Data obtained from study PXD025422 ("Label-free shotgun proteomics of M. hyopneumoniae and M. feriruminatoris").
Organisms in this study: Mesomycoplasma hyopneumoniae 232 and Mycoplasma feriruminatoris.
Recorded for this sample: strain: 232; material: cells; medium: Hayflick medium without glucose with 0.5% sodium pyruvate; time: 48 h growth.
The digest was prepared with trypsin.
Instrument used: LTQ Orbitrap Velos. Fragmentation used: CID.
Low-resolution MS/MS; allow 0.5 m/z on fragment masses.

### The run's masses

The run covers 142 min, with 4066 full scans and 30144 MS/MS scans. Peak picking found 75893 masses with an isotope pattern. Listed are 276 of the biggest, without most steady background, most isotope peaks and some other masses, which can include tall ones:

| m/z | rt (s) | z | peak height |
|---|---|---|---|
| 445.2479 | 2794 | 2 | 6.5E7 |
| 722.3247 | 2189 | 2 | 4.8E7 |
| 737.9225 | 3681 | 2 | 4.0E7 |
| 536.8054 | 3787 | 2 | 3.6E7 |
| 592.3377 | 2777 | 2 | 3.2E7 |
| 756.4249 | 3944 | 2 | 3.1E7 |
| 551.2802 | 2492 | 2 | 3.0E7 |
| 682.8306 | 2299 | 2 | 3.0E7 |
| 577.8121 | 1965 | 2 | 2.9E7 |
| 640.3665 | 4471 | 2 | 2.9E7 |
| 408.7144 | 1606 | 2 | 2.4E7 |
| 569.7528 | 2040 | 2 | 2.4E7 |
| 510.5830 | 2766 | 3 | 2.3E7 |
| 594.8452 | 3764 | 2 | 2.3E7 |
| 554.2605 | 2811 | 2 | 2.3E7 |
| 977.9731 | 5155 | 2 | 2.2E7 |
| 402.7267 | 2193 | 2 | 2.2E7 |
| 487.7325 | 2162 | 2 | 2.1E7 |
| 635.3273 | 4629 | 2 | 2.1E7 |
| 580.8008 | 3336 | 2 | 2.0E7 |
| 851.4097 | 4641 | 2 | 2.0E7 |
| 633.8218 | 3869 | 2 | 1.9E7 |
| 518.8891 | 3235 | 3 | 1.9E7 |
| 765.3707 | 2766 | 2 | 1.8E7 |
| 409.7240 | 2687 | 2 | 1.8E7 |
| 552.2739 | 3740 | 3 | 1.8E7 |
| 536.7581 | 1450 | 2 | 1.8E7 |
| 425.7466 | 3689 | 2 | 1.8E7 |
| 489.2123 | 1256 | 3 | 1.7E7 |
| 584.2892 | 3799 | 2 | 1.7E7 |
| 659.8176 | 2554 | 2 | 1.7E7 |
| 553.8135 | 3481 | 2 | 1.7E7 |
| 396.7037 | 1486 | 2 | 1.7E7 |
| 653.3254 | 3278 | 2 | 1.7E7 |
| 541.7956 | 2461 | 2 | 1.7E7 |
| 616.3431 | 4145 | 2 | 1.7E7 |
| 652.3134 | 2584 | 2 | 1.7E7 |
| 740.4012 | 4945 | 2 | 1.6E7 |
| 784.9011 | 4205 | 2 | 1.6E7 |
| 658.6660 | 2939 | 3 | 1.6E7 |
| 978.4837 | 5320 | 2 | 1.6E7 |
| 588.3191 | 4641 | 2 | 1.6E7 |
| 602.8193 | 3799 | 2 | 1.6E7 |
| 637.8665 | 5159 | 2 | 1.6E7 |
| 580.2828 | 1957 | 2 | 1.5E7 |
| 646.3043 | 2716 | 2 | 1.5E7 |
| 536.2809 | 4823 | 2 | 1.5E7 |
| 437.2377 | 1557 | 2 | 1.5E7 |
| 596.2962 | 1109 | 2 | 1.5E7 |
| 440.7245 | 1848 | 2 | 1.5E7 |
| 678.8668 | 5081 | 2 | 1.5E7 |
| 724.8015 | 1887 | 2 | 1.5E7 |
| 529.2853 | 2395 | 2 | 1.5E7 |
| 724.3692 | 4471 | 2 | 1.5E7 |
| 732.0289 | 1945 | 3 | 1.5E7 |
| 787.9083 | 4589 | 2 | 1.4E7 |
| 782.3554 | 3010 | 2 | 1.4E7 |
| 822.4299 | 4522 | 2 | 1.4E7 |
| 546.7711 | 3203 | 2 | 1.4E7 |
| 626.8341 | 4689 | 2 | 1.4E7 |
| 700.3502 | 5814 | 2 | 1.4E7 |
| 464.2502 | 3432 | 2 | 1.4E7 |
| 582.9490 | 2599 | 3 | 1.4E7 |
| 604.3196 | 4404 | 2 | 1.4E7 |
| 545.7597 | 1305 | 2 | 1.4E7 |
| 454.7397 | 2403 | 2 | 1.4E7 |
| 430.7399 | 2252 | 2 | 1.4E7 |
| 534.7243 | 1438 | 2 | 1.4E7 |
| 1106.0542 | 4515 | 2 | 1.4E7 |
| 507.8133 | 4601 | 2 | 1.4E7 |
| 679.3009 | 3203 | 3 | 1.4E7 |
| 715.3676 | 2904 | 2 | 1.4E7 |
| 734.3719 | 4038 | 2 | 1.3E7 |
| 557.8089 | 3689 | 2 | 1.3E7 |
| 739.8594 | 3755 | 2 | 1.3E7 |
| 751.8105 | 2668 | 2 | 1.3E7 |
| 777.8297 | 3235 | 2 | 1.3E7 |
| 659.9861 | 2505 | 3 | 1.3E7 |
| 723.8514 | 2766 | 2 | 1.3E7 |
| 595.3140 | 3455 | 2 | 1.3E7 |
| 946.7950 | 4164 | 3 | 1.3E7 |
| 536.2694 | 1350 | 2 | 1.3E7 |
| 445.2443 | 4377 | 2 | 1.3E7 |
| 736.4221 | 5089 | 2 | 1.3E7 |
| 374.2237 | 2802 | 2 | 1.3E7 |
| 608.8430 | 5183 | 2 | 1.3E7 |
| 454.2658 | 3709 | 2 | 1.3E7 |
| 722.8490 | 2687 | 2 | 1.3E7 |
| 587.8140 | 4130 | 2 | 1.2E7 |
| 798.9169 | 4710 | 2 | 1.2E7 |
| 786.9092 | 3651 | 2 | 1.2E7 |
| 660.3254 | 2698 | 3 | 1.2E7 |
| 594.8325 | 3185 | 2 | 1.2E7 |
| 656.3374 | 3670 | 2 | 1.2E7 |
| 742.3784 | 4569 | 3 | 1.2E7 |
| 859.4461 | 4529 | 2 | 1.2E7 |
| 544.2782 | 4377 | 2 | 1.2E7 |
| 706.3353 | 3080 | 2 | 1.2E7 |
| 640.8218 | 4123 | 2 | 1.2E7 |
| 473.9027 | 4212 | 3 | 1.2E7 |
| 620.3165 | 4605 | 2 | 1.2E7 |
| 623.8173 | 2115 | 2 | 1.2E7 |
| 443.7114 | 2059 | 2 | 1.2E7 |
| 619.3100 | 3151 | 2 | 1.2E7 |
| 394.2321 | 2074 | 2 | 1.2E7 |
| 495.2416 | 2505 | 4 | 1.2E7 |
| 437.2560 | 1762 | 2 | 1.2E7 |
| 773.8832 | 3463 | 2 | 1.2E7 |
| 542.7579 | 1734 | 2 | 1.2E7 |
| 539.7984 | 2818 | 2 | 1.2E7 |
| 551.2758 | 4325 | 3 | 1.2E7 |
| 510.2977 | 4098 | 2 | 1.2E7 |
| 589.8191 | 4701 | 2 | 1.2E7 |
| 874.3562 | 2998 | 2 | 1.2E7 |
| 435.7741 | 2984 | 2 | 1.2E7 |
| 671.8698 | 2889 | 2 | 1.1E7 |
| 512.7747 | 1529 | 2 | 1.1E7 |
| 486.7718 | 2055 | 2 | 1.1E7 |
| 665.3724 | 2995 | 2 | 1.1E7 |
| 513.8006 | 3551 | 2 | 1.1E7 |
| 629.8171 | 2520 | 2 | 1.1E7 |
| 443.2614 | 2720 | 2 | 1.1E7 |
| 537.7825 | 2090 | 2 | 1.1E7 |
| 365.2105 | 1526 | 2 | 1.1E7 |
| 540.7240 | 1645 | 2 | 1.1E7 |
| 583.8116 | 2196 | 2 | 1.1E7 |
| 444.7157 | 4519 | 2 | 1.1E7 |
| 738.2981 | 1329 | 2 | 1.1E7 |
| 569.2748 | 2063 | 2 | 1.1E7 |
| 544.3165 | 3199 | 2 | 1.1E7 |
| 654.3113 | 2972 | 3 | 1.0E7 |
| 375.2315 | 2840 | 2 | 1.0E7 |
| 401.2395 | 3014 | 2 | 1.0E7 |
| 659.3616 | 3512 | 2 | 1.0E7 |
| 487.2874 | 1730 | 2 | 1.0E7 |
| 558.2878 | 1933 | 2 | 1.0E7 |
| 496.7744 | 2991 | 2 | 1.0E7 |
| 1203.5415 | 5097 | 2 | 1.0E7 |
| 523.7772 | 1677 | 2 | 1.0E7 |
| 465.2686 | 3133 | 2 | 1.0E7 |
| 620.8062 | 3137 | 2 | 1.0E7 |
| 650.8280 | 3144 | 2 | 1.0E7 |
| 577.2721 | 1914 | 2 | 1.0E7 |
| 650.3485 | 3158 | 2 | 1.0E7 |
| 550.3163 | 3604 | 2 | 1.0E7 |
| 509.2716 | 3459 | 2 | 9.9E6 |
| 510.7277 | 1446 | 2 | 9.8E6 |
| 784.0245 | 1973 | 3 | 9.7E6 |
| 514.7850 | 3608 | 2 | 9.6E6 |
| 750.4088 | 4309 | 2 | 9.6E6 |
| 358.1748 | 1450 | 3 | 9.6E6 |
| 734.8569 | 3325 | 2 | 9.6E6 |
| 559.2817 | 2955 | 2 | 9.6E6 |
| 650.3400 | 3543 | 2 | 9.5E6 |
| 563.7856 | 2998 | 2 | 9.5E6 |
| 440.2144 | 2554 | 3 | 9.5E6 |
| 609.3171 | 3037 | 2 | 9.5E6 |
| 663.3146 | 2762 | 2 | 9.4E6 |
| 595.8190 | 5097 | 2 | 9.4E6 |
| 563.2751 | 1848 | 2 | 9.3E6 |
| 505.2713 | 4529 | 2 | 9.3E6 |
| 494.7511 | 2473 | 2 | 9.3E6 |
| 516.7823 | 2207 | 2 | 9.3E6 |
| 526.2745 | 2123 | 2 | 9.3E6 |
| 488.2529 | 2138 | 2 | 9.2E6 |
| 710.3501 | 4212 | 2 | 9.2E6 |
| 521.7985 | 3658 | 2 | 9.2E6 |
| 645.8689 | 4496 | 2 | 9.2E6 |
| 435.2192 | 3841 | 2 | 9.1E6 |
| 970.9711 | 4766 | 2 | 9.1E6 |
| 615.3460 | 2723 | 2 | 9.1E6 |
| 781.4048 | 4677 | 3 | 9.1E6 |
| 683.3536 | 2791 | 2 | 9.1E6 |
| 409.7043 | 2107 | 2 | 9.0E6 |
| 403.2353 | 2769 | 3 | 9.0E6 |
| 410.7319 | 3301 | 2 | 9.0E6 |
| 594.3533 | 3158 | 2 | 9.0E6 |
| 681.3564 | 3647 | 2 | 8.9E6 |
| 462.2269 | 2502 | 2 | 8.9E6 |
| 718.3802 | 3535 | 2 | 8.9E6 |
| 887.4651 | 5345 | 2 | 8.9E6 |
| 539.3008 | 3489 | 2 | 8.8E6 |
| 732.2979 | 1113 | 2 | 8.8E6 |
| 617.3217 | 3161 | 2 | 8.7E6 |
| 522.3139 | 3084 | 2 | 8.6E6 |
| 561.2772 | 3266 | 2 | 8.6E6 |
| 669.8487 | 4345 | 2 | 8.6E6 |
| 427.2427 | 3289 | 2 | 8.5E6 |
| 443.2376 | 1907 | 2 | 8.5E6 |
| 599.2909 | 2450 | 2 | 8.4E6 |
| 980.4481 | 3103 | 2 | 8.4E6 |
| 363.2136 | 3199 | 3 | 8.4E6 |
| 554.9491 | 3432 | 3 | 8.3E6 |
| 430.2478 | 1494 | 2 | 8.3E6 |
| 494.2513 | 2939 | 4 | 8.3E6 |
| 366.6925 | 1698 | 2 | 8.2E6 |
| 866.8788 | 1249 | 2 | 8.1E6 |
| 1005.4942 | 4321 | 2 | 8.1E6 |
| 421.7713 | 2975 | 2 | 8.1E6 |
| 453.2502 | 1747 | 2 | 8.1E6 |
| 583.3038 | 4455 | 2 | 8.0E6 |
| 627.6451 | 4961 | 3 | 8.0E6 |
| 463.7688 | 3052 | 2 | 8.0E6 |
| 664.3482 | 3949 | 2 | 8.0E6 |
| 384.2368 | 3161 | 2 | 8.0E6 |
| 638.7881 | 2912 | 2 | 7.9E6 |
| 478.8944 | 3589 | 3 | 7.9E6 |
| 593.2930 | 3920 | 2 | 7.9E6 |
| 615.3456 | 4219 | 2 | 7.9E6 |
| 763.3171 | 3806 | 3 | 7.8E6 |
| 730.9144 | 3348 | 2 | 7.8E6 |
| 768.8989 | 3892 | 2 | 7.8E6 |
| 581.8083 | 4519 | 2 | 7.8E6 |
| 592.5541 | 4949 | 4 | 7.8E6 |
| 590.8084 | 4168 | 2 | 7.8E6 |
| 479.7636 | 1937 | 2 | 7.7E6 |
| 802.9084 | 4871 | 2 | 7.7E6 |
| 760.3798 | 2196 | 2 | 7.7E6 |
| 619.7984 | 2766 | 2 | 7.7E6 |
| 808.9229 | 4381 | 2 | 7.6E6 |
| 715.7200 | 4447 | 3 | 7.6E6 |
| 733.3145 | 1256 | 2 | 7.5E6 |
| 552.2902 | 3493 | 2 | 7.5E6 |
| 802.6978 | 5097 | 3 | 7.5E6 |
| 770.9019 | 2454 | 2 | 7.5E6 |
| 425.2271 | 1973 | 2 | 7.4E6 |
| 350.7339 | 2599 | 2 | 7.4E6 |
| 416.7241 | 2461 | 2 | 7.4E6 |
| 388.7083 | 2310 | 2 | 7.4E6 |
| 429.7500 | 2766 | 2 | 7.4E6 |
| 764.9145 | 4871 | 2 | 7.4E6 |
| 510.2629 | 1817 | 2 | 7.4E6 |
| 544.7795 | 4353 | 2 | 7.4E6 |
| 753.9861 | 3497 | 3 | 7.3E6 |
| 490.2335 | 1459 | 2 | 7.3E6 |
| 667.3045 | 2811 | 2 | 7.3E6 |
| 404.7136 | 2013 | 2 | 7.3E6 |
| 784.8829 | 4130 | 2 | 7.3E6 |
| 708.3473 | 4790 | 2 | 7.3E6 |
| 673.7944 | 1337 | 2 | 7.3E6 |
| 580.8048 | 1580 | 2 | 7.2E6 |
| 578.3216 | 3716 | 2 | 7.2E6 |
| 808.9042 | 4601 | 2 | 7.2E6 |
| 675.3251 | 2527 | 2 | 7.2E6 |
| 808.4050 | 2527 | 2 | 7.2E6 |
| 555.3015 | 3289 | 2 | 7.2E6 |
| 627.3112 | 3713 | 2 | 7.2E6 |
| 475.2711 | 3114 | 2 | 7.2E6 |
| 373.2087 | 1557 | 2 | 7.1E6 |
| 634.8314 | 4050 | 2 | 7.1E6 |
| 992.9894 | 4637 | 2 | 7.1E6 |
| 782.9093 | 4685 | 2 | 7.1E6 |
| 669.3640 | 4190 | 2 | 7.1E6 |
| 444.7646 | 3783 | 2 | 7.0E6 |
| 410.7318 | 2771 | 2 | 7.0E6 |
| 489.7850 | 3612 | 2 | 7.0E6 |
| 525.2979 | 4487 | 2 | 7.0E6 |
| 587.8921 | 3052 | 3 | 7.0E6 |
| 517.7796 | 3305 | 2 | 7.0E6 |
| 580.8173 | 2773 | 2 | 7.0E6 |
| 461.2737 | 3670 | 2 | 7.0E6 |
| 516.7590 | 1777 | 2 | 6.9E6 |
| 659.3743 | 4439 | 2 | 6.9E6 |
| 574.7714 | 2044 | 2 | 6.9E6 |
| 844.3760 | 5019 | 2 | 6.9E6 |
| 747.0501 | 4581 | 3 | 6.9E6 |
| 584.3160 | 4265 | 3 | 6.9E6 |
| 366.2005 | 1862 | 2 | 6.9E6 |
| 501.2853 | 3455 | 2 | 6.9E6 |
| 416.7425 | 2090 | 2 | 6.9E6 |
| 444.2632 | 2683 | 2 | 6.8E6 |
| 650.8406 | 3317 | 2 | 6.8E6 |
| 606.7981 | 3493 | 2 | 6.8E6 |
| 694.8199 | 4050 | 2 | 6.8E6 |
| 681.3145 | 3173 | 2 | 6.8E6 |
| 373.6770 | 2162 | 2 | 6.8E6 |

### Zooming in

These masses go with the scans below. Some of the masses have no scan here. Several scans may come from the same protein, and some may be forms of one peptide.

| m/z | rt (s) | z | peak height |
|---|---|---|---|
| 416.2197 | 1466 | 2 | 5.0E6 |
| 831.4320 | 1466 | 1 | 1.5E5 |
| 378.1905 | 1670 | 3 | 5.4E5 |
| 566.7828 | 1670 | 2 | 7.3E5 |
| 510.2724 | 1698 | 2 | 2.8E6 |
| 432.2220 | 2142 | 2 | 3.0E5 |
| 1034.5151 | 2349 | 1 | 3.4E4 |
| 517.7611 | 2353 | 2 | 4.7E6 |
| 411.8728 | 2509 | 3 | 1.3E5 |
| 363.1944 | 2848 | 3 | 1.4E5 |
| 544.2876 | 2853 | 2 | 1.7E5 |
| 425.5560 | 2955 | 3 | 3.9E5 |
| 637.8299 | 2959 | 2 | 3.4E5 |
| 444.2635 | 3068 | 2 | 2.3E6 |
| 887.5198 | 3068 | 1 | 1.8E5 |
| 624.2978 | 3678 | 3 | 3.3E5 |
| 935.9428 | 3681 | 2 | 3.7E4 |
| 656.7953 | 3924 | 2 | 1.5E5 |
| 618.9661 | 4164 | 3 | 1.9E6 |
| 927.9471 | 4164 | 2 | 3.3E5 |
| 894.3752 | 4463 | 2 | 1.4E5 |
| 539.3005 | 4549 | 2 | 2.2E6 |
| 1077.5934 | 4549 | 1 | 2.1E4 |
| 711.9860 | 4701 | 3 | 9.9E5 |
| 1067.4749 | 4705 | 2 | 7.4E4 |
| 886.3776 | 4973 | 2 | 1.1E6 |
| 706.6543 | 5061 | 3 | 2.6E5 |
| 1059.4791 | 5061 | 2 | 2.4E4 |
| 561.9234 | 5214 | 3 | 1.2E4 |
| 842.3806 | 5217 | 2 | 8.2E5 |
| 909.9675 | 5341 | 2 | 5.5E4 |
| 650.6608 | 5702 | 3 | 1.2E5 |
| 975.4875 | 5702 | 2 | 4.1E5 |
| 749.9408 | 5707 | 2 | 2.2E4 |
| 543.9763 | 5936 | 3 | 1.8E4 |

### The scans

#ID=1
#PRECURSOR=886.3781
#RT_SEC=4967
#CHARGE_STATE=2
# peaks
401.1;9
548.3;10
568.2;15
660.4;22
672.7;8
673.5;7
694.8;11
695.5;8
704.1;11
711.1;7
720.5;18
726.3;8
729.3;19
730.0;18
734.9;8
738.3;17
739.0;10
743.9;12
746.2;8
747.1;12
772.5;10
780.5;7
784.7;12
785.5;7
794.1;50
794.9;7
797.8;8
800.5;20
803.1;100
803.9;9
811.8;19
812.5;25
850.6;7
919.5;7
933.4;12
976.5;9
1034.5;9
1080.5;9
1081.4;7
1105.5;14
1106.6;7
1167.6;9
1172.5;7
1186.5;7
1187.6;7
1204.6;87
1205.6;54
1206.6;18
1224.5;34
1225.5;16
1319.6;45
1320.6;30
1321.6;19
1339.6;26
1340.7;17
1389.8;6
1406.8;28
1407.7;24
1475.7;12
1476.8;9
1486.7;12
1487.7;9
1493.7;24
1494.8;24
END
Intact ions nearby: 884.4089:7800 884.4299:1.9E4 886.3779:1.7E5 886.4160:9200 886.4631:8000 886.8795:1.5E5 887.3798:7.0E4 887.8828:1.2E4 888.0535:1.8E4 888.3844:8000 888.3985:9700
Annotated peaks:
568.2: y5
933.4: y8
1080.5: y9
1167.6: y10
1224.5: y11
1339.6: y12
1486.7: y13
743.9: y13^2
800.5: y14^2
548.3: b5
976.5: b9
1105.5: b10
1204.6: b11
1319.6: b12
660.4: b12^2
1406.8: b13
704.1: b13^2
1493.7: b14
1186.5: b11-H2O
1187.6: b11-NH3
1475.7: b14-H2O
803.1: b15-H2O^2
1081.4: y9+i
1106.6: b10+i
1205.6: b11+i
1225.5: y11+i
1320.6: b12+i
1340.7: y12+i
1407.7: b13+i
1476.8: b14-H2O+i
1487.7: y13+i
1494.8: b14+i
ID: ATLFDGSFHEVDSSEM (secure)
Protein: Elongation factor G (fusA, Q601W8, Mesomycoplasma hyopneumoniae)

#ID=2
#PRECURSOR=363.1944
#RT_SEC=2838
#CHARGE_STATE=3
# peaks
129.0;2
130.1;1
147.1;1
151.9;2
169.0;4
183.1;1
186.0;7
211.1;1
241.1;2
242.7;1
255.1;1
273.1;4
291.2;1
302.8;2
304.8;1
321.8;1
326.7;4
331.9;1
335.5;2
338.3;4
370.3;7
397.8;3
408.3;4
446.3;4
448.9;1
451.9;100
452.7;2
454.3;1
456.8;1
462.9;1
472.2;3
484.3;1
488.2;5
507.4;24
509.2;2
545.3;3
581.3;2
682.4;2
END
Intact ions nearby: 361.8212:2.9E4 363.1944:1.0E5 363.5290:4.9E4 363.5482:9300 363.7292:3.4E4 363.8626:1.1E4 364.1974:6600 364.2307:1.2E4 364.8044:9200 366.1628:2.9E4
Annotated peaks:
446.3: y3
545.3: y4
273.1: y4^2
370.3: y6^2
451.9: y7^2
186.0: b2
507.4: y8-NH3^2
169.0: b2-NH3
ID: GQYGHVWIK (probable)
Protein: Elongation factor G (fusA, Q601W8, Mesomycoplasma hyopneumoniae)

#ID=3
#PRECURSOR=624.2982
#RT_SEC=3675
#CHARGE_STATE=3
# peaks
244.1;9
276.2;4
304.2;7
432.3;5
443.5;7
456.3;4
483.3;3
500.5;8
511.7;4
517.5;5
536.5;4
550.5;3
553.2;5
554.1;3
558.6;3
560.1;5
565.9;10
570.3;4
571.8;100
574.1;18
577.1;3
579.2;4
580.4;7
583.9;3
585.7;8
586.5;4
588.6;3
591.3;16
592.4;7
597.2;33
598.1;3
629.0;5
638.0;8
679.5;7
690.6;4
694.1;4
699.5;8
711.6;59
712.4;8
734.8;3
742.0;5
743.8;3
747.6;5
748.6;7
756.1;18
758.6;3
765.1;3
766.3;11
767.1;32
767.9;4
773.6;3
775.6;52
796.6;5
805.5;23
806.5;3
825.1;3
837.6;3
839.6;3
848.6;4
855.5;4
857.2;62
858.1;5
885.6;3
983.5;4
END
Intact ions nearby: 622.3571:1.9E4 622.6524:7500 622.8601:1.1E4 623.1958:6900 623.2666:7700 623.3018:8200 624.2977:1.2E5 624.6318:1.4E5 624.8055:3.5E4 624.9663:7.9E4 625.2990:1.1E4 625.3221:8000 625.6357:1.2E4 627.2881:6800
Annotated peaks:
244.1: y2
456.3: y4
748.6: y6
885.6: y7
443.5: y7^2
500.5: y8^2
574.1: y9^2
638.0: y10^2
711.6: y11^2
775.6: y12^2
857.2: y13^2
571.8: y13^3
597.2: b5
766.3: y12-H2O^2
304.2: b3-H2O
432.3: b4-H2O
756.1: b12-H2O^2
805.5: b13-H2O^2
598.1: b5+i
ID: GTYQM[+15.9949]QFNHYEIVPK (secure)
Protein: Elongation factor G (fusA, Q601W8, Mesomycoplasma hyopneumoniae)

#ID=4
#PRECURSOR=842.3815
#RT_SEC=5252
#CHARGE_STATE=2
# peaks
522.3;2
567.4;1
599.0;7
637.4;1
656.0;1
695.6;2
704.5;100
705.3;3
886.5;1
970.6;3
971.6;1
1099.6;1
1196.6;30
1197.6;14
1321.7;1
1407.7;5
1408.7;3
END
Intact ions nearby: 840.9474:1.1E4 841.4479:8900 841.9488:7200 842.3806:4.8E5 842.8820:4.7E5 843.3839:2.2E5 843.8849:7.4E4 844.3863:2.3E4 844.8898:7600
Annotated peaks:
522.3: y4
637.4: y5
970.6: y8
1099.6: y9
1196.6: y10
599.0: y10^2
1407.7: y12
704.5: y12^2
567.4: b5-H2O
971.6: y8+i
1197.6: y10+i
1408.7: y12+i
ID: FEPNPEEGFDFIDK (secure)
Protein: Elongation factor G (fusA, Q601W8, Mesomycoplasma hyopneumoniae)

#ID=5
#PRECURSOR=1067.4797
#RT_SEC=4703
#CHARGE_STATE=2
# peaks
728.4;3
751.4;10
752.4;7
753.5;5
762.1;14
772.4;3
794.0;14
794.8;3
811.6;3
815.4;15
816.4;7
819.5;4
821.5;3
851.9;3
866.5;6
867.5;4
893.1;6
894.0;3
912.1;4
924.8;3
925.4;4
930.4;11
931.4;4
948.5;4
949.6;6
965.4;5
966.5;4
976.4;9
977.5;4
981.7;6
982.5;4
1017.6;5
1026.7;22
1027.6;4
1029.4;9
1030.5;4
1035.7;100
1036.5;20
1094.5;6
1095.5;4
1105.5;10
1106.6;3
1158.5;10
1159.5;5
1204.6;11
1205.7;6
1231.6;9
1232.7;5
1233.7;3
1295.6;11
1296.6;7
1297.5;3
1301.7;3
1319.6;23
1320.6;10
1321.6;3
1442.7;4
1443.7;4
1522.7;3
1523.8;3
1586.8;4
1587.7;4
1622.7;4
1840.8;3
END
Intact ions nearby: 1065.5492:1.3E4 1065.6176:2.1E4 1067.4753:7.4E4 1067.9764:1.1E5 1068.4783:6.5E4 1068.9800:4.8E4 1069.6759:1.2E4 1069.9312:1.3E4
Compared with scan 1, the neutral mass is about 362.20 Da heavier. The peaks in common include that scan's b9, b10, b11 and b12. Shifted by that mass: that scan's y5 to 930.4 (y8 here), y8 to 1295.6 (y11 here), y9 to 1442.7 (y12 here), y11 to 1586.8 (y14 here).
Annotated peaks:
728.4: y6
815.4: y7
930.4: y8
1029.4: y9
1158.5: y10
1295.6: y11
1442.7: y12
1586.8: y14
794.0: y14^2
976.4: b9
1105.5: b10
1204.6: b11
1319.6: b12
1622.7: b15
1840.8: b17
821.5: b8-H2O
1301.7: b12-H2O
948.5: a9
816.4: y7+i
931.4: y8+i
977.5: b9+i
1030.5: y9+i
1106.6: b10+i
1159.5: y10+i
1205.7: b11+i
1296.6: y11+i
1320.6: b12+i
1443.7: y12+i
1587.7: y14+i
ID: ATLFDGSFHEVDSSEM[+15.9949]AFK (secure)
Protein: Elongation factor G (fusA, Q601W8, Mesomycoplasma hyopneumoniae)

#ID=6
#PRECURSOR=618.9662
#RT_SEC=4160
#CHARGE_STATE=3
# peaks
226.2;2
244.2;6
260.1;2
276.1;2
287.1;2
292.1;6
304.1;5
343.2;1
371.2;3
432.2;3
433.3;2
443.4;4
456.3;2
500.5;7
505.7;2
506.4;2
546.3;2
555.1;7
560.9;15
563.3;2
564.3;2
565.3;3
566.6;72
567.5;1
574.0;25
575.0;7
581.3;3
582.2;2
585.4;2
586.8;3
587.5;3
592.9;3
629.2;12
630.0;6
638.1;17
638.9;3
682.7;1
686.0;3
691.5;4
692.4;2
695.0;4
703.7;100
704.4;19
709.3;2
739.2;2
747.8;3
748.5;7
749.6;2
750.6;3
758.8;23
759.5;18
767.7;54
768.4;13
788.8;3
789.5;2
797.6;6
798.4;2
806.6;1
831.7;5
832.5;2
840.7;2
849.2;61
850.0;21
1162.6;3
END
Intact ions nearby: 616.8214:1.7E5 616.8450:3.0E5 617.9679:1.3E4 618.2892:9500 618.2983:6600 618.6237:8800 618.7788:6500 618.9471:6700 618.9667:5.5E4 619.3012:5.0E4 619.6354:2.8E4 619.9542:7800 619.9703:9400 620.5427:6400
Compared with scan 3, the neutral mass is about 16.00 Da lighter. Recurring here: scan 3's y2, y4, y6, y7^2, y8^2, y9^2 and y10^2. Shifted by that mass, divided by the ion's charge: that scan's b5 to 581.3, y11^2 to 703.7, y12^2 to 767.7, y13^2 to 849.2, y13^3 to 566.6.
Annotated peaks:
244.2: y2
456.3: y4
585.4: y5
748.5: y6
443.4: y7^2
500.5: y8^2
574.0: y9^2
638.1: y10^2
703.7: y11^2
767.7: y12^2
849.2: y13^2
566.6: y13^3
581.3: b5
304.1: b3-H2O
432.2: b4-H2O
629.2: y10-H2O^2 or y10-NH3^2
758.8: y12-H2O^2 or y12-NH3^2
582.2: b5+i
749.6: y6+i
ID: GTYQMQFNHYEIVPK (secure)
Protein: Elongation factor G (fusA, Q601W8, Mesomycoplasma hyopneumoniae)

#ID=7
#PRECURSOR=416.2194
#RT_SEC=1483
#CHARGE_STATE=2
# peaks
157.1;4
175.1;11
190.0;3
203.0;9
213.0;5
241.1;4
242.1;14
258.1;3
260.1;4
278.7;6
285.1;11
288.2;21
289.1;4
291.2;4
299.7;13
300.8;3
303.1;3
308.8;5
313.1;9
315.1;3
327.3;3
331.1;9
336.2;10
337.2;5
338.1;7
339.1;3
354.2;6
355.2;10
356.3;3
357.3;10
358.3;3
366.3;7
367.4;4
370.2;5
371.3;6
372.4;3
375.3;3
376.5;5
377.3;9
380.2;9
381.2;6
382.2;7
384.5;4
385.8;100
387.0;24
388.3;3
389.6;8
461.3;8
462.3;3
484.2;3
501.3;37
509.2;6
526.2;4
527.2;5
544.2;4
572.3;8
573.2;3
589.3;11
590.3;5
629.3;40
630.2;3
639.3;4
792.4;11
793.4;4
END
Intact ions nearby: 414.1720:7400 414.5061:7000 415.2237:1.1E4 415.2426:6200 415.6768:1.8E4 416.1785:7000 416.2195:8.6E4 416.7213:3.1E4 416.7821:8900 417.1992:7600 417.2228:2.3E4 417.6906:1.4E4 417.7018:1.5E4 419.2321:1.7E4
Annotated peaks:
288.2: y2
501.3: y4
572.3: y5
629.3: y6
203.0: b2
260.1: b3
331.1: b4
544.2: b6
157.1: y1-H2O
370.2: y3-NH3
242.1: b3-H2O
313.1: b4-H2O
526.2: b6-H2O
527.2: b6-NH3
639.3: b7-H2O
303.1: a4
175.1: y1 or a2
573.2: y5+i
630.2: y6+i
ID: SDGANVIR (secure)
Protein: Elongation factor G (fusA, Q601W8, Mesomycoplasma hyopneumoniae)

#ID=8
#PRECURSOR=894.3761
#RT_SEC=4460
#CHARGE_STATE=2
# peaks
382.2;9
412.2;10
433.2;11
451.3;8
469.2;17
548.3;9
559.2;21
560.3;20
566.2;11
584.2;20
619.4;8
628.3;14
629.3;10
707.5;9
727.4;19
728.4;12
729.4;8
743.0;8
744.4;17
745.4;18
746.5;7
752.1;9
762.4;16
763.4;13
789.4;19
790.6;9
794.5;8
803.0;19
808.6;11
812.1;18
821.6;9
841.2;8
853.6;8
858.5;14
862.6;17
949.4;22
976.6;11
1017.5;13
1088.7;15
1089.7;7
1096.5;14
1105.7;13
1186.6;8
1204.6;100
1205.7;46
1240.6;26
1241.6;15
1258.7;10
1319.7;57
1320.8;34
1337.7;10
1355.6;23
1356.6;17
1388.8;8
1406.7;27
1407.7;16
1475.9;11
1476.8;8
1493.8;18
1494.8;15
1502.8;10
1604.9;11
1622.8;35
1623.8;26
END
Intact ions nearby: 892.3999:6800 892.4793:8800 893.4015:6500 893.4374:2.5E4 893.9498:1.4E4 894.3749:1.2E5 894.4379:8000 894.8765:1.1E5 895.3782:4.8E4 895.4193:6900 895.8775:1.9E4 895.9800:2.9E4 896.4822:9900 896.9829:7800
Compared with scan 1, the neutral mass is about 16.00 Da heavier. Shared peaks include scan 1's b5, b9, b10, b11, b12, b13 and b14. Shifted by that mass: that scan's y5 to 584.2, y8 to 949.4, y9 to 1096.5, y11 to 1240.6, y12 to 1355.6.
Annotated peaks:
382.2: y3
469.2: y4
584.2: y5
949.4: y8
1096.5: y9
1240.6: y11
1355.6: y12
752.1: y13^2
808.6: y14^2
433.2: b4
548.3: b5
976.6: b9
1105.7: b10
1204.6: b11
1319.7: b12
1406.7: b13
1493.8: b14
1622.8: b15
812.1: b15^2
566.2: y5-H2O
1186.6: b11-H2O
1205.7: b11+i
1241.6: y11+i
1320.8: b12+i
1356.6: y12+i
1407.7: b13+i
1494.8: b14+i
1623.8: b15+i
ID: ATLFDGSFHEVDSSEM[+15.9949] (secure)
Protein: Elongation factor G (fusA, Q601W8, Mesomycoplasma hyopneumoniae)

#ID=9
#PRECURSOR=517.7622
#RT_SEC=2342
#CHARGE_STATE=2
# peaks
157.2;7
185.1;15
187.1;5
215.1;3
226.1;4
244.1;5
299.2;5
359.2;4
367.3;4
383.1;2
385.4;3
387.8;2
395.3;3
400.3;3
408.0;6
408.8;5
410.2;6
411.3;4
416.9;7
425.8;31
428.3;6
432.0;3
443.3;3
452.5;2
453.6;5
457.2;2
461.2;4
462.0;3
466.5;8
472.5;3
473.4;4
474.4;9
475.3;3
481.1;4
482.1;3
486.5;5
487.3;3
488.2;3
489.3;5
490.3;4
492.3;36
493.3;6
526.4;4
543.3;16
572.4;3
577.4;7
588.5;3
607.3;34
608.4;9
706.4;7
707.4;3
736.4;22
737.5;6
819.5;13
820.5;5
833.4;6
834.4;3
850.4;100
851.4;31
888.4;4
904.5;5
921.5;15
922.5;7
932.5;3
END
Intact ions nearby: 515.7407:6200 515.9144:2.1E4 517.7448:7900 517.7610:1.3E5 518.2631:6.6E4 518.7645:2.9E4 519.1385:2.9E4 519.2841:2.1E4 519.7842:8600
Annotated peaks:
395.3: y3
492.3: y4
607.3: y5
736.4: y6
850.4: y7
425.8: y7^2
921.5: y8
185.1: b2
299.2: b3
428.3: b4
543.3: b5
888.4: b8
474.4: y4-H2O
833.4: y7-NH3
904.5: y8-NH3
410.2: b4-H2O
157.2: a2
493.3: y4+i
608.4: y5+i
737.5: y6+i
834.4: y7-NH3+i
851.4: y7+i
922.5: y8+i
ID: LANEDPTFK (secure)
Protein: Elongation factor G (fusA, Q601W8, Mesomycoplasma hyopneumoniae)

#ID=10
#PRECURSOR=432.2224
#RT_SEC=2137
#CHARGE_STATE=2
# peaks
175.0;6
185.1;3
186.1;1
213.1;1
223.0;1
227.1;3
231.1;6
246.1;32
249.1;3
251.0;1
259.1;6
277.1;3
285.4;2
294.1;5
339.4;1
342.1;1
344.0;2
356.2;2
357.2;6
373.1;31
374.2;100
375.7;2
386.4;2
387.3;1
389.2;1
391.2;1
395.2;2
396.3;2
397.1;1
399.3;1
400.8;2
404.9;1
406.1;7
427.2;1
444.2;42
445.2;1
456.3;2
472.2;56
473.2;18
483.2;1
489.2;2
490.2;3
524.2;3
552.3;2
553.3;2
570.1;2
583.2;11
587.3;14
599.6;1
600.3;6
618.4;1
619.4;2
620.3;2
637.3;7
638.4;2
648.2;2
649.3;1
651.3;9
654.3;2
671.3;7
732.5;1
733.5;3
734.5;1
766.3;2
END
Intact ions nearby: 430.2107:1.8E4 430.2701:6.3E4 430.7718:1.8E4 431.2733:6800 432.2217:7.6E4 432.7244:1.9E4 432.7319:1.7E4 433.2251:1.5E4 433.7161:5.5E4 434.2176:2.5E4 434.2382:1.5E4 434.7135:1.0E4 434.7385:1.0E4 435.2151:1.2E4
Annotated peaks:
175.0: y1
246.1: y2
374.2: y3
473.2: y4
587.3: y5
294.1: y5^2
277.1: b2
490.2: b4
356.2: y3-H2O
357.2: y3-NH3
259.1: b2-H2O
373.1: b3-H2O
472.2: b4-H2O
600.3: b5-H2O
671.3: b6-H2O
249.1: a2
ID: EFNVQAR (probable)
Protein: Elongation factor G (fusA, Q601W8, Mesomycoplasma hyopneumoniae)

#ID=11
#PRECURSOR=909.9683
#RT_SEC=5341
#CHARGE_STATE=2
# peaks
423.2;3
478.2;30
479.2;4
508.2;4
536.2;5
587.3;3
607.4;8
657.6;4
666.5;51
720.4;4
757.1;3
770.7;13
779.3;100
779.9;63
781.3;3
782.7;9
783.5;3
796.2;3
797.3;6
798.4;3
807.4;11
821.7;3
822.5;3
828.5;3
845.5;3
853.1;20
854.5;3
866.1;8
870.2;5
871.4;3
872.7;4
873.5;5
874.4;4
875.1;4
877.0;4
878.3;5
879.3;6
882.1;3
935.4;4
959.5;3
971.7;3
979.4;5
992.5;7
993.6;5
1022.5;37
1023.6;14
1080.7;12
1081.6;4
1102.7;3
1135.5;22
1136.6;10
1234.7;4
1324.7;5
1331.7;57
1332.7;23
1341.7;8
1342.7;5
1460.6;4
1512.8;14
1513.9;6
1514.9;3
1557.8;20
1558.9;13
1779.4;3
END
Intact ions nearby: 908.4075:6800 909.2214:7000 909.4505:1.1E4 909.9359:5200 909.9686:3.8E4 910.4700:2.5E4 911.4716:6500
Annotated peaks:
478.2: y4
607.4: y5
720.4: y6
807.4: y7
935.4: y8
1022.5: y9
1135.5: y10
1234.7: y11
1331.7: y12
666.5: y12^2
1557.8: y14
853.1: y15^2
797.3: b7
1341.7: b12
1324.7: b12-NH3
779.3: b7-H2O or y14^2
479.2: y4+i
798.4: b7+i
1023.6: y9+i
1136.6: y10+i
1332.7: y12+i
1342.7: b12+i
1558.9: y14+i
ID: NFPEPVISQSLEPFSK (secure)
Protein: Elongation factor G (fusA, Q601W8, Mesomycoplasma hyopneumoniae)

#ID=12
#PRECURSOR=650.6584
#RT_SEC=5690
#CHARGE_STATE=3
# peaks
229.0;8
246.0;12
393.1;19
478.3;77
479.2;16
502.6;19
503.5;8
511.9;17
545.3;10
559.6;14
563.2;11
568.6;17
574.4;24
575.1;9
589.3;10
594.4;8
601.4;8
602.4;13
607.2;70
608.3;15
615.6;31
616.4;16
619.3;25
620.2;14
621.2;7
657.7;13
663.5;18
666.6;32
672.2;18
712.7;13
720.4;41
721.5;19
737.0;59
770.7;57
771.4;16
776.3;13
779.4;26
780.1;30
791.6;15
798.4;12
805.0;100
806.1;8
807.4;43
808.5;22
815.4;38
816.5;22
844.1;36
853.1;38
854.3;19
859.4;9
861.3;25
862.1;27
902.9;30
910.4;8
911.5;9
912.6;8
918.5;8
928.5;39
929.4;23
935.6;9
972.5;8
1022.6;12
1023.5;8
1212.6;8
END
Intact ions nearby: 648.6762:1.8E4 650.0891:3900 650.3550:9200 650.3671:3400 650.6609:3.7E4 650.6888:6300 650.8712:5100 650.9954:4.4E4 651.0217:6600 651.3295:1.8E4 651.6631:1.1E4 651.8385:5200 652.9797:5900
Relative to scan 11, the neutral mass is about 131.03 Da heavier. The peaks in common include that scan's y4, y5, y6, y7, y8, y9, y12^2 and y15^2. Shifted by that mass: that scan's b7 to 928.5 (b8 here).
Annotated peaks:
478.3: y4
607.2: y5
720.4: y6
807.4: y7
935.6: y8
1022.6: y9
511.9: y9^2
568.6: y10^2
666.6: y12^2
779.4: y14^2
853.1: y15^2
393.1: b3
619.3: b5
815.4: b7
928.5: b8
615.6: b11^2
737.0: b13^2
859.4: b15^2
902.9: b16^2
589.3: y5-H2O
918.5: y8-NH3
798.4: b7-NH3
911.5: b8-NH3
1212.6: b11-H2O
663.5: b12-H2O^2
479.2: y4+i
608.3: y5+i
721.5: y6+i
808.5: y7+i
816.5: b7+i
929.4: b8+i
1023.5: y9+i
ID: MNFPEPVISQSLEPFSK (secure)
Protein: Elongation factor G (fusA, Q601W8, Mesomycoplasma hyopneumoniae)

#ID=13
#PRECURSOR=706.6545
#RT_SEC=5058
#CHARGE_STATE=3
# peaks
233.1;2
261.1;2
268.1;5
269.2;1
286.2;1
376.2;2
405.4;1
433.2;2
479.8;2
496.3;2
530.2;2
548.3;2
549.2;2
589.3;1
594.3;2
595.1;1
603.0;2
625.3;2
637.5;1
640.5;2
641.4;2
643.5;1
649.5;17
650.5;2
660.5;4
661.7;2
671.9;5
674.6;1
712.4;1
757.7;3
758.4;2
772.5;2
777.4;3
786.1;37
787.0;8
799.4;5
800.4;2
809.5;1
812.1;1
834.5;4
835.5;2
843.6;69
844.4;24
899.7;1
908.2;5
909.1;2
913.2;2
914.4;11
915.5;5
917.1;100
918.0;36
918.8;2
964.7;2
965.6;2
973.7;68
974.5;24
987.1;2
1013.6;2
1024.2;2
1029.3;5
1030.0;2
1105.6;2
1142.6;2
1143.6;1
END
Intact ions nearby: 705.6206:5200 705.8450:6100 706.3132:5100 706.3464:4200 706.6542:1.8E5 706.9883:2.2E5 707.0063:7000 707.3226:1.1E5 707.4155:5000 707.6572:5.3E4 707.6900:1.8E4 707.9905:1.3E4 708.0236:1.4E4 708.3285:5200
Relative to scan 5, this peptide measures about 16.00 Da lighter. Moved by the same mass, divided by the ion's charge: scan 5's y7 to 799.4, y8 to 914.4, y14^2 to 786.1.
Annotated peaks:
496.3: y4
625.3: y5
799.4: y7
914.4: y8
640.5: y11^2
757.7: y13^2
786.1: y14^2
843.6: y15^2
917.1: y16^2
973.7: y17^2
649.5: y17^3
433.2: b4
603.0: b11^2
660.5: b12^2
913.2: b17^2
834.5: y15-H2O^2
268.1: b3-H2O
800.4: y7+i
915.5: y8+i
ID: ATLFDGSFHEVDSSEMAFK (secure)
Protein: Elongation factor G (fusA, Q601W8, Mesomycoplasma hyopneumoniae)

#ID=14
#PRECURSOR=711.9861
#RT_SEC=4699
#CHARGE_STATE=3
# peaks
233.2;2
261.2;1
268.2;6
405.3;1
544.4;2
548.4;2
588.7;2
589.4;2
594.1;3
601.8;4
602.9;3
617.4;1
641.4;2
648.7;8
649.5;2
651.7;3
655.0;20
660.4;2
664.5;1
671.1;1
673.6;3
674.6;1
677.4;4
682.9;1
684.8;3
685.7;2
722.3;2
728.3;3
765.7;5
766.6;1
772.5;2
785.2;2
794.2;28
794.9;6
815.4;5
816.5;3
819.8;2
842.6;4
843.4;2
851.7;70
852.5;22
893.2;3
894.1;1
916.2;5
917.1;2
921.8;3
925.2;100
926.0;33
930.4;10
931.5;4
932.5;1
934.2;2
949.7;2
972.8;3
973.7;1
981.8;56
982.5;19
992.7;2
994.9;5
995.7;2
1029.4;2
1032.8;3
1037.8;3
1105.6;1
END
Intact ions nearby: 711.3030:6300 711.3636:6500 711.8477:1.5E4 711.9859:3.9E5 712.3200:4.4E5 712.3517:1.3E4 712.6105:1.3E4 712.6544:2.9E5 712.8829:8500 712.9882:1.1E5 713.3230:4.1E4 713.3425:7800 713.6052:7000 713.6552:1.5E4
The same neutral mass as scan 5, at another charge and at about the same time. Recurring here: scan 5's y6, y7, y8, y9 and y14^2.
Annotated peaks:
641.4: y5
728.3: y6
815.4: y7
930.4: y8
1029.4: y9
794.2: y14^2
851.7: y15^2
925.2: y16^2
981.8: y17^2
655.0: y17^3
660.4: b12^2
268.2: b3-H2O
816.5: y7+i
931.5: y8+i
ID: ATLFDGSFHEVDSSEM[+15.9949]AFK (secure)
Protein: Elongation factor G (fusA, Q601W8, Mesomycoplasma hyopneumoniae)

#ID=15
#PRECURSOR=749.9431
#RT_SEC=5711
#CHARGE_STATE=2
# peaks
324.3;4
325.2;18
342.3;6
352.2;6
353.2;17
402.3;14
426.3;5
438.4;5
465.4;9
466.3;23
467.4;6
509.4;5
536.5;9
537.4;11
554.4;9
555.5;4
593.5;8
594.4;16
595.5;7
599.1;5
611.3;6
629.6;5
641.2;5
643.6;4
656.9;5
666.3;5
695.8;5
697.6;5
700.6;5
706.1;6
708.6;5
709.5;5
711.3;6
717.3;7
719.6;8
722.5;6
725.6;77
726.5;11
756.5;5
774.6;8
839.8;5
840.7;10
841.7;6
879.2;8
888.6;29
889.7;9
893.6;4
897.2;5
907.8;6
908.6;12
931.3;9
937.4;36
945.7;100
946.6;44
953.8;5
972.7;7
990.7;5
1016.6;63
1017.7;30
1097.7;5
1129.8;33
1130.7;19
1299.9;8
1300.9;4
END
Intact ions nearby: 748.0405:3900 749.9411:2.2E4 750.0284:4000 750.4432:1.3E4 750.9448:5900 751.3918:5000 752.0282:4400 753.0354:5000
Annotated peaks:
402.3: y3
725.6: y6
888.6: y7
945.7: y8
1016.6: y9
1129.8: y10
1299.9: y12
554.4: b6
611.3: b7
774.6: b8
1097.7: b11
708.6: y6-NH3
352.2: b4-H2O
353.2: b4-NH3
465.4: b5-H2O
466.3: b5-NH3
536.5: b6-H2O
537.4: b6-NH3
593.5: b7-H2O
594.4: b7-NH3
756.5: b8-H2O
342.3: a4
467.4: b5-NH3+i
595.5: b7-NH3+i
726.5: y6+i
889.7: y7+i
946.6: y8+i
1017.7: y9+i
1130.7: y10+i
1300.9: y12+i
ID: QAGILAGYPLINLR (secure)
Protein: Elongation factor G (fusA, Q601W8, Mesomycoplasma hyopneumoniae)

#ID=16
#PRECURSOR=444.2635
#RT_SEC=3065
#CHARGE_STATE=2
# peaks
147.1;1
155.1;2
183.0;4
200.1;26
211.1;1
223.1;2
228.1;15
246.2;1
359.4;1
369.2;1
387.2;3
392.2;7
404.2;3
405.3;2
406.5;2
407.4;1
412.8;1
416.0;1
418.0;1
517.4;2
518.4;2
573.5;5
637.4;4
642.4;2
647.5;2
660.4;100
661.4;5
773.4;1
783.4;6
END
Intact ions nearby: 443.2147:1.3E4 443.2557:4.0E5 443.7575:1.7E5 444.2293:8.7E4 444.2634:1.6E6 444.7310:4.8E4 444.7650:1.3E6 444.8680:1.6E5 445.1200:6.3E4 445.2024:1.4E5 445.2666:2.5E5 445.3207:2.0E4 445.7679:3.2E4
Annotated peaks:
147.1: y1
246.2: y2
573.5: y5
660.4: y6
387.2: y7^2
228.1: b2
200.1: a2
661.4: y6+i
ID: NISDVIVK (secure)
Protein: Elongation factor G (fusA, Q601W8, Mesomycoplasma hyopneumoniae)

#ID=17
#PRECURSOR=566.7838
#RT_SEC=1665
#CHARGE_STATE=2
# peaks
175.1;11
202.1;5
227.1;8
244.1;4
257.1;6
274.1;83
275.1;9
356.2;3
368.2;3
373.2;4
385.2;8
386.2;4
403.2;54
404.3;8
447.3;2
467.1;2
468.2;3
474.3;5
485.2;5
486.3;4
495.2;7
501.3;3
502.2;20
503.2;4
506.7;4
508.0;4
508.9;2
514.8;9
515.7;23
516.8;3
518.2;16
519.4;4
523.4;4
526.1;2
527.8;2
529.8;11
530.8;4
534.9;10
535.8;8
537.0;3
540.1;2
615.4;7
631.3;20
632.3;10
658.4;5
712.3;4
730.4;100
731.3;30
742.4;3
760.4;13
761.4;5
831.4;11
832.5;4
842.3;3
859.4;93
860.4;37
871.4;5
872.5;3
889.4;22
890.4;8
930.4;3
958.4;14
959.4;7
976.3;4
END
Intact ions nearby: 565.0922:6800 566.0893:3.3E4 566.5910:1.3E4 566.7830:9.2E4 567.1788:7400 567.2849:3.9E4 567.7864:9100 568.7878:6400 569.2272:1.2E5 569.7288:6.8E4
Annotated peaks:
175.1: y1
274.1: y2
403.2: y3
518.2: y4
631.3: y5
760.4: y6
889.4: y7
244.1: b2
373.2: b3
502.2: b4
615.4: b5
730.4: b6
859.4: b7
958.4: b8
257.1: y2-NH3
385.2: y3-H2O
501.3: y4-NH3
742.4: y6-H2O
871.4: y7-H2O
227.1: b2-NH3
356.2: b3-NH3
485.2: b4-NH3
712.3: b6-H2O
842.3: b7-NH3
831.4: a7
930.4: a8
404.3: y3+i
503.2: b4+i
519.4: y4+i
632.3: y5+i
731.3: b6+i
761.4: y6+i
860.4: b7+i
872.5: y7-H2O+i
890.4: y7+i
959.4: b8+i
ID: SREEIDEVR (secure)
Protein: Elongation factor G (fusA, Q601W8, Mesomycoplasma hyopneumoniae)

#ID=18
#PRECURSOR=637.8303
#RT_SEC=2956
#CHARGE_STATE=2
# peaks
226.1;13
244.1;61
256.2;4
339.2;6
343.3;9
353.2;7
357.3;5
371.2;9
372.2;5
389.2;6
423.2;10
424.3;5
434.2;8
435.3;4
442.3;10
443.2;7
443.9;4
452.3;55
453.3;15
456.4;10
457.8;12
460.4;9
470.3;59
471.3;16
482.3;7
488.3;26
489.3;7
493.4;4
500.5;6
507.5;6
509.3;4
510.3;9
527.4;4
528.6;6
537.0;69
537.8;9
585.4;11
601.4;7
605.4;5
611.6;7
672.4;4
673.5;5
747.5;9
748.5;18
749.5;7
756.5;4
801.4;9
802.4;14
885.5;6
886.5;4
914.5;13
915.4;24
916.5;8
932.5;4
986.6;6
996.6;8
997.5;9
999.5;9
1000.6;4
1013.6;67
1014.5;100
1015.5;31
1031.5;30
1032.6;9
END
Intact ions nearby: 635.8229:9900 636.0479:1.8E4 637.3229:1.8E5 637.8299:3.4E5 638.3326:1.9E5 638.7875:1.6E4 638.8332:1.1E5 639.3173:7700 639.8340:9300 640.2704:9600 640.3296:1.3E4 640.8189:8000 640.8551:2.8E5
Compared with scan 6, the neutral mass is about 580.23 Da lighter. Recurring here: scan 6's y2, y4, y5, y6 and y8^2.
Annotated peaks:
244.1: y2
343.3: y3
456.4: y4
585.4: y5
748.5: y6
885.5: y7
999.5: y8
500.5: y8^2
932.5: b7
1031.5: b8
226.1: y2-H2O
509.3: b4-H2O
510.3: b4-NH3
672.4: b5-H2O
801.4: b6-H2O
802.4: b6-NH3
914.5: b7-H2O
915.4: b7-NH3
1013.6: b8-H2O
1014.5: b8-NH3
749.5: y6+i
886.5: y7+i
916.5: b7-NH3+i
1000.6: y8+i
1015.5: b8-NH3+i
1032.6: b8+i
ID: QFNHYEIVPK (secure)
Protein: Elongation factor G (fusA, Q601W8, Mesomycoplasma hyopneumoniae)

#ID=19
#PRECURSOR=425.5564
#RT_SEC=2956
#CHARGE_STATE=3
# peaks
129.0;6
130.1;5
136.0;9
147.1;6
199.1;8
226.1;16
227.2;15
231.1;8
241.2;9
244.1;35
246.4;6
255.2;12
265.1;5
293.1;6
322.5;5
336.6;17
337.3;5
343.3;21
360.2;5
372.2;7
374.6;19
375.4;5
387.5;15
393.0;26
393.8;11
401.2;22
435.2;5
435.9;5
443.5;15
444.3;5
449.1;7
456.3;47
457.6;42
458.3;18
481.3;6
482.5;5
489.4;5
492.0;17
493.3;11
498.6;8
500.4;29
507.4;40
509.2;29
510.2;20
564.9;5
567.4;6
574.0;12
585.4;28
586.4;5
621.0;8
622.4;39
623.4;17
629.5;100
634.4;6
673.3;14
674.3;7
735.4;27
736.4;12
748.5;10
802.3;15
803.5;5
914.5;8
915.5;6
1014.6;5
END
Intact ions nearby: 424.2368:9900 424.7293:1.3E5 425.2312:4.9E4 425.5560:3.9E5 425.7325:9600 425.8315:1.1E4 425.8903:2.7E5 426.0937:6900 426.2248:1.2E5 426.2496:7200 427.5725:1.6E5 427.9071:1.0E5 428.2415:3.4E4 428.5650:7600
The same neutral mass as scan 18, in a different charge state and at about the same time. Shared peaks include scan 18's y2, y3, y4, y5, y6 and y8^2.
Annotated peaks:
147.1: y1
244.1: y2
343.3: y3
456.3: y4
585.4: y5
748.5: y6
374.6: y6^2
443.5: y7^2
500.4: y8^2
574.0: y9^2
129.0: y1-H2O
226.1: y2-H2O
567.4: y5-H2O
372.2: b3-H2O
509.2: b4-H2O
401.2: b6-H2O^2
457.6: b7-H2O^2
507.4: b8-H2O^2
136.0: imm. Y
586.4: y5+i
ID: QFNHYEIVPK (secure)
Protein: Elongation factor G (fusA, Q601W8, Mesomycoplasma hyopneumoniae)

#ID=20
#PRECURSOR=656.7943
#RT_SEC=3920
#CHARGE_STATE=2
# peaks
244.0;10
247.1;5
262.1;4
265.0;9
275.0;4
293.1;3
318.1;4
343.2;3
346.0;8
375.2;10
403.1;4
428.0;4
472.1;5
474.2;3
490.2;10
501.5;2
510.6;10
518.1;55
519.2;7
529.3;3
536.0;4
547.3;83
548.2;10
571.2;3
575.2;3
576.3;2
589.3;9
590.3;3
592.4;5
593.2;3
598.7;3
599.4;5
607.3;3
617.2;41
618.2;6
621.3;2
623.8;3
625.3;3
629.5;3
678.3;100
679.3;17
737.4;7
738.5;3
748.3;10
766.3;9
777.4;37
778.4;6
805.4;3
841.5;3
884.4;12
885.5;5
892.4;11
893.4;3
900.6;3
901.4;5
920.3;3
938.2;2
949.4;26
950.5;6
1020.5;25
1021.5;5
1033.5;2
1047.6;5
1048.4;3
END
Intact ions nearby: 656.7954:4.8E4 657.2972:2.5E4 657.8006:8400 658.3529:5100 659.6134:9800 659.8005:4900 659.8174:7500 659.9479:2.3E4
Annotated peaks:
262.1: y2
375.2: y3
490.2: y4
547.3: y5
678.3: y6
777.4: y7
892.4: y8
949.4: y9
1020.5: y10
510.6: y10^2
293.1: b2
766.3: b7
938.2: b9
472.1: y4-H2O
529.3: y5-H2O
275.0: b2-H2O
346.0: b3-H2O
403.1: b4-H2O
518.1: b5-H2O
617.2: b6-H2O
748.3: b7-H2O
805.4: b8-H2O
920.3: b9-H2O
1033.5: b10-H2O
265.0: a2
548.2: y5+i
618.2: b6-H2O+i
679.3: y6+i
778.4: y7+i
893.4: y8+i
950.5: y9+i
1021.5: y10+i
ID: EYAGDVMGDLSR (secure)
Protein: Elongation factor G (fusA, Q601W8, Mesomycoplasma hyopneumoniae)

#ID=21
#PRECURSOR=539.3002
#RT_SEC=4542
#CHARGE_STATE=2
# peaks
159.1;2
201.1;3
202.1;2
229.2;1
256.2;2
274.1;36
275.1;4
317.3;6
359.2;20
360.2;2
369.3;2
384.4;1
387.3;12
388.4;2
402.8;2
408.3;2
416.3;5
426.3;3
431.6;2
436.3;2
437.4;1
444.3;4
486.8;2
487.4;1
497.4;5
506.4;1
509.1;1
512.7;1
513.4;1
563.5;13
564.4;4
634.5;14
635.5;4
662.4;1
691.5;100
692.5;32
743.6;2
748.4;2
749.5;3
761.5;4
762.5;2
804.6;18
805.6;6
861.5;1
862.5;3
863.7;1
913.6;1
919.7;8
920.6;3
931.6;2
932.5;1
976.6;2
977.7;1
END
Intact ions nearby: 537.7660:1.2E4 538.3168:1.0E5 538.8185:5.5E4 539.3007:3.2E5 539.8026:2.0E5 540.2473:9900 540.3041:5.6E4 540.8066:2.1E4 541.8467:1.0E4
Annotated peaks:
317.3: y3
416.3: y4
563.5: y5
634.5: y6
691.5: y7
804.6: y8
919.7: y9
274.1: b3
387.3: b4
444.3: b5
761.5: b8
931.6: b10
256.2: b3-H2O
426.3: b5-H2O
497.4: b6-H2O
359.2: a4
388.4: b4+i
564.4: y5+i
635.5: y6+i
692.5: y7+i
762.5: b8+i
805.6: y8+i
920.6: y9+i
932.5: b10+i
ID: TGDIGAFVGLK (secure)
Protein: Elongation factor G (fusA, Q601W8, Mesomycoplasma hyopneumoniae)

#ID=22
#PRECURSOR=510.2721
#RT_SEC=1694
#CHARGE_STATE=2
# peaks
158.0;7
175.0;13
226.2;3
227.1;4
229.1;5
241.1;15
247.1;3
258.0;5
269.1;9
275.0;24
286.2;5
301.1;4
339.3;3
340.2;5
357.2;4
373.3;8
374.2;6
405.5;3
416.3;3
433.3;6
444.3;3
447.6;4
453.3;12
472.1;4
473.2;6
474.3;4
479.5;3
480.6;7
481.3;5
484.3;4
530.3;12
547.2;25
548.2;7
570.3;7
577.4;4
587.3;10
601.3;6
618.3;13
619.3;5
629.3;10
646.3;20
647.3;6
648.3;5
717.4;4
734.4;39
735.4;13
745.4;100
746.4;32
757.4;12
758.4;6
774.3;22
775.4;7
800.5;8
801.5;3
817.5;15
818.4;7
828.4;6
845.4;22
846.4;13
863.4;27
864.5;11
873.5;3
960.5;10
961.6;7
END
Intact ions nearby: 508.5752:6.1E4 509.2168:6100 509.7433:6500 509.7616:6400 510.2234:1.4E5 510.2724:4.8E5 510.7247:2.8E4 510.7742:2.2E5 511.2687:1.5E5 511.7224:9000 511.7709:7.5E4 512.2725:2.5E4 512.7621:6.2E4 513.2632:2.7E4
Against scan 10, this peptide measures about 156.10 Da heavier. The peaks in common include that scan's y1, y3, y4 and y5. Moved by the same mass: scan 10's b2 to 433.3 (b3 here), b4 to 646.3 (b5 here).
Annotated peaks:
175.0: y1
374.2: y3
473.2: y4
587.3: y5
734.4: y6
863.4: y7
286.2: b2
433.3: b3
547.2: b4
646.3: b5
774.3: b6
845.4: b7
158.0: y1-NH3
229.1: y2-NH3
357.2: y3-NH3
570.3: y5-NH3
717.4: y6-NH3
269.1: b2-NH3
629.3: b5-NH3
757.4: b6-NH3
828.4: b7-NH3
258.0: a2
618.3: a5
548.2: b4+i
647.3: b5+i
735.4: y6+i
758.4: b6-NH3+i
775.4: b6+i
864.5: y7+i
ID: REFNVQAR (secure)
Protein: Elongation factor G (fusA, Q601W8, Mesomycoplasma hyopneumoniae)

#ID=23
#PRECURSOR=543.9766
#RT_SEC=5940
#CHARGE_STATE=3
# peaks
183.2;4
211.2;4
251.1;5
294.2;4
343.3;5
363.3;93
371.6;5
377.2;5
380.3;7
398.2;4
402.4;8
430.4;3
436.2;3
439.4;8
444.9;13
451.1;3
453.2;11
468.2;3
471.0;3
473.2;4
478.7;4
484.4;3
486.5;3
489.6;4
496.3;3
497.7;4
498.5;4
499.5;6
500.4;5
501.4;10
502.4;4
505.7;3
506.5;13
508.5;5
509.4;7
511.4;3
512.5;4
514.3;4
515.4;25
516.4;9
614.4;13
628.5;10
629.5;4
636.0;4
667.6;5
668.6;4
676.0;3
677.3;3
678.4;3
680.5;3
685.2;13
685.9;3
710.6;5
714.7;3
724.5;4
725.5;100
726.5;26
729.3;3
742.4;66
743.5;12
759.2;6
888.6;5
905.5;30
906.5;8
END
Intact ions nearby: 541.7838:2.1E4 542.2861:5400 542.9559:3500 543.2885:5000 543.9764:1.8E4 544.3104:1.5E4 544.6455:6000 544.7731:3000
Against scan 15, the neutral mass is about 131.04 Da heavier. Recurring here: that scan's y3, y6 and y7. Shifted by that mass: scan 15's b7 to 742.4 (b8 here), b8 to 905.5 (b9 here).
Annotated peaks:
402.4: y3
515.4: y4
628.5: y5
725.5: y6
888.6: y7
444.9: y7^2
501.4: b5
614.4: b6
343.3: b7^2
742.4: b8
905.5: b9
453.2: b9^2
502.4: b5+i
516.4: y4+i
629.5: y5+i
726.5: y6+i
743.5: b8+i
906.5: b9+i
ID: MQAGILAGYPLINLR (secure)
Protein: Elongation factor G (fusA, Q601W8, Mesomycoplasma hyopneumoniae)

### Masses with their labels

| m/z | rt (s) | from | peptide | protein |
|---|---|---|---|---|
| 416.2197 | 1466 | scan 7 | SDGANVIR | fusA |
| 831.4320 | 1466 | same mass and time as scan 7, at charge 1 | SDGANVIR | fusA |
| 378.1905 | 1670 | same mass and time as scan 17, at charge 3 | SREEIDEVR | fusA |
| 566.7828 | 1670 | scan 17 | SREEIDEVR | fusA |
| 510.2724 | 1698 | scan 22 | REFNVQAR | fusA |
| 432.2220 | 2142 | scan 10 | EFNVQAR | fusA |
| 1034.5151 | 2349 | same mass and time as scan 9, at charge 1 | LANEDPTFK | fusA |
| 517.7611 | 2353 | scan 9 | LANEDPTFK | fusA |
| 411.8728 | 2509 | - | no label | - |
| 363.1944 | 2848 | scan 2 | GQYGHVWIK | fusA |
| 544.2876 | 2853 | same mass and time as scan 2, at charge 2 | GQYGHVWIK | fusA |
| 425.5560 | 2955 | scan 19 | QFNHYEIVPK | fusA |
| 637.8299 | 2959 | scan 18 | QFNHYEIVPK | fusA |
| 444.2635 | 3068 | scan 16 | NISDVIVK | fusA |
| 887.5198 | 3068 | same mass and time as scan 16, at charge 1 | NISDVIVK | fusA |
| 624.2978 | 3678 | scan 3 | GTYQM[+15.9949]QFNHYEIVPK | fusA |
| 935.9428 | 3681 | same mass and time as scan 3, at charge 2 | GTYQM[+15.9949]QFNHYEIVPK | fusA |
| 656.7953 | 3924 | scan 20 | EYAGDVMGDLSR | fusA |
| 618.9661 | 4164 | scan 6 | GTYQMQFNHYEIVPK | fusA |
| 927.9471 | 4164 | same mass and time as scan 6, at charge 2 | GTYQMQFNHYEIVPK | fusA |
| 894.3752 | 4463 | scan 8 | ATLFDGSFHEVDSSEM[+15.9949] | fusA |
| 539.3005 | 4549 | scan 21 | TGDIGAFVGLK | fusA |
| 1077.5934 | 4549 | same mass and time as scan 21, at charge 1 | TGDIGAFVGLK | fusA |
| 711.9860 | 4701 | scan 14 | ATLFDGSFHEVDSSEM[+15.9949]AFK | fusA |
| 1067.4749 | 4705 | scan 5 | ATLFDGSFHEVDSSEM[+15.9949]AFK | fusA |
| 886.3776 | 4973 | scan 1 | ATLFDGSFHEVDSSEM | fusA |
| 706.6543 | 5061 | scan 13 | ATLFDGSFHEVDSSEMAFK | fusA |
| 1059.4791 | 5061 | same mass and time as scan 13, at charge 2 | ATLFDGSFHEVDSSEMAFK | fusA |
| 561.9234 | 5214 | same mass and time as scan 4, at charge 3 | FEPNPEEGFDFIDK | fusA |
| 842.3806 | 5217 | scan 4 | FEPNPEEGFDFIDK | fusA |
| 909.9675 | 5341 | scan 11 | NFPEPVISQSLEPFSK | fusA |
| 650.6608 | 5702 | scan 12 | MNFPEPVISQSLEPFSK | fusA |
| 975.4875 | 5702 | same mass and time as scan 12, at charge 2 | MNFPEPVISQSLEPFSK | fusA |
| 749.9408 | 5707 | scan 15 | QAGILAGYPLINLR | fusA |
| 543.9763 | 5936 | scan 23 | MQAGILAGYPLINLR | fusA |

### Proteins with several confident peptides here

- Scans 1, 2, 3, 4, 5, 6, 7, 8, 9, 10, 11, 12, 13, 14, 15, 16, 17, 18, 19, 20, 21, 22 and 23: 18 peptides of Elongation factor G (fusA, Q601W8, Mesomycoplasma hyopneumoniae). These scans cover residues 359-378, 399-415, 428-436, 465-472, 502-524, 546-579, 611-622, 634-641 and 664-686 of its 694 residues.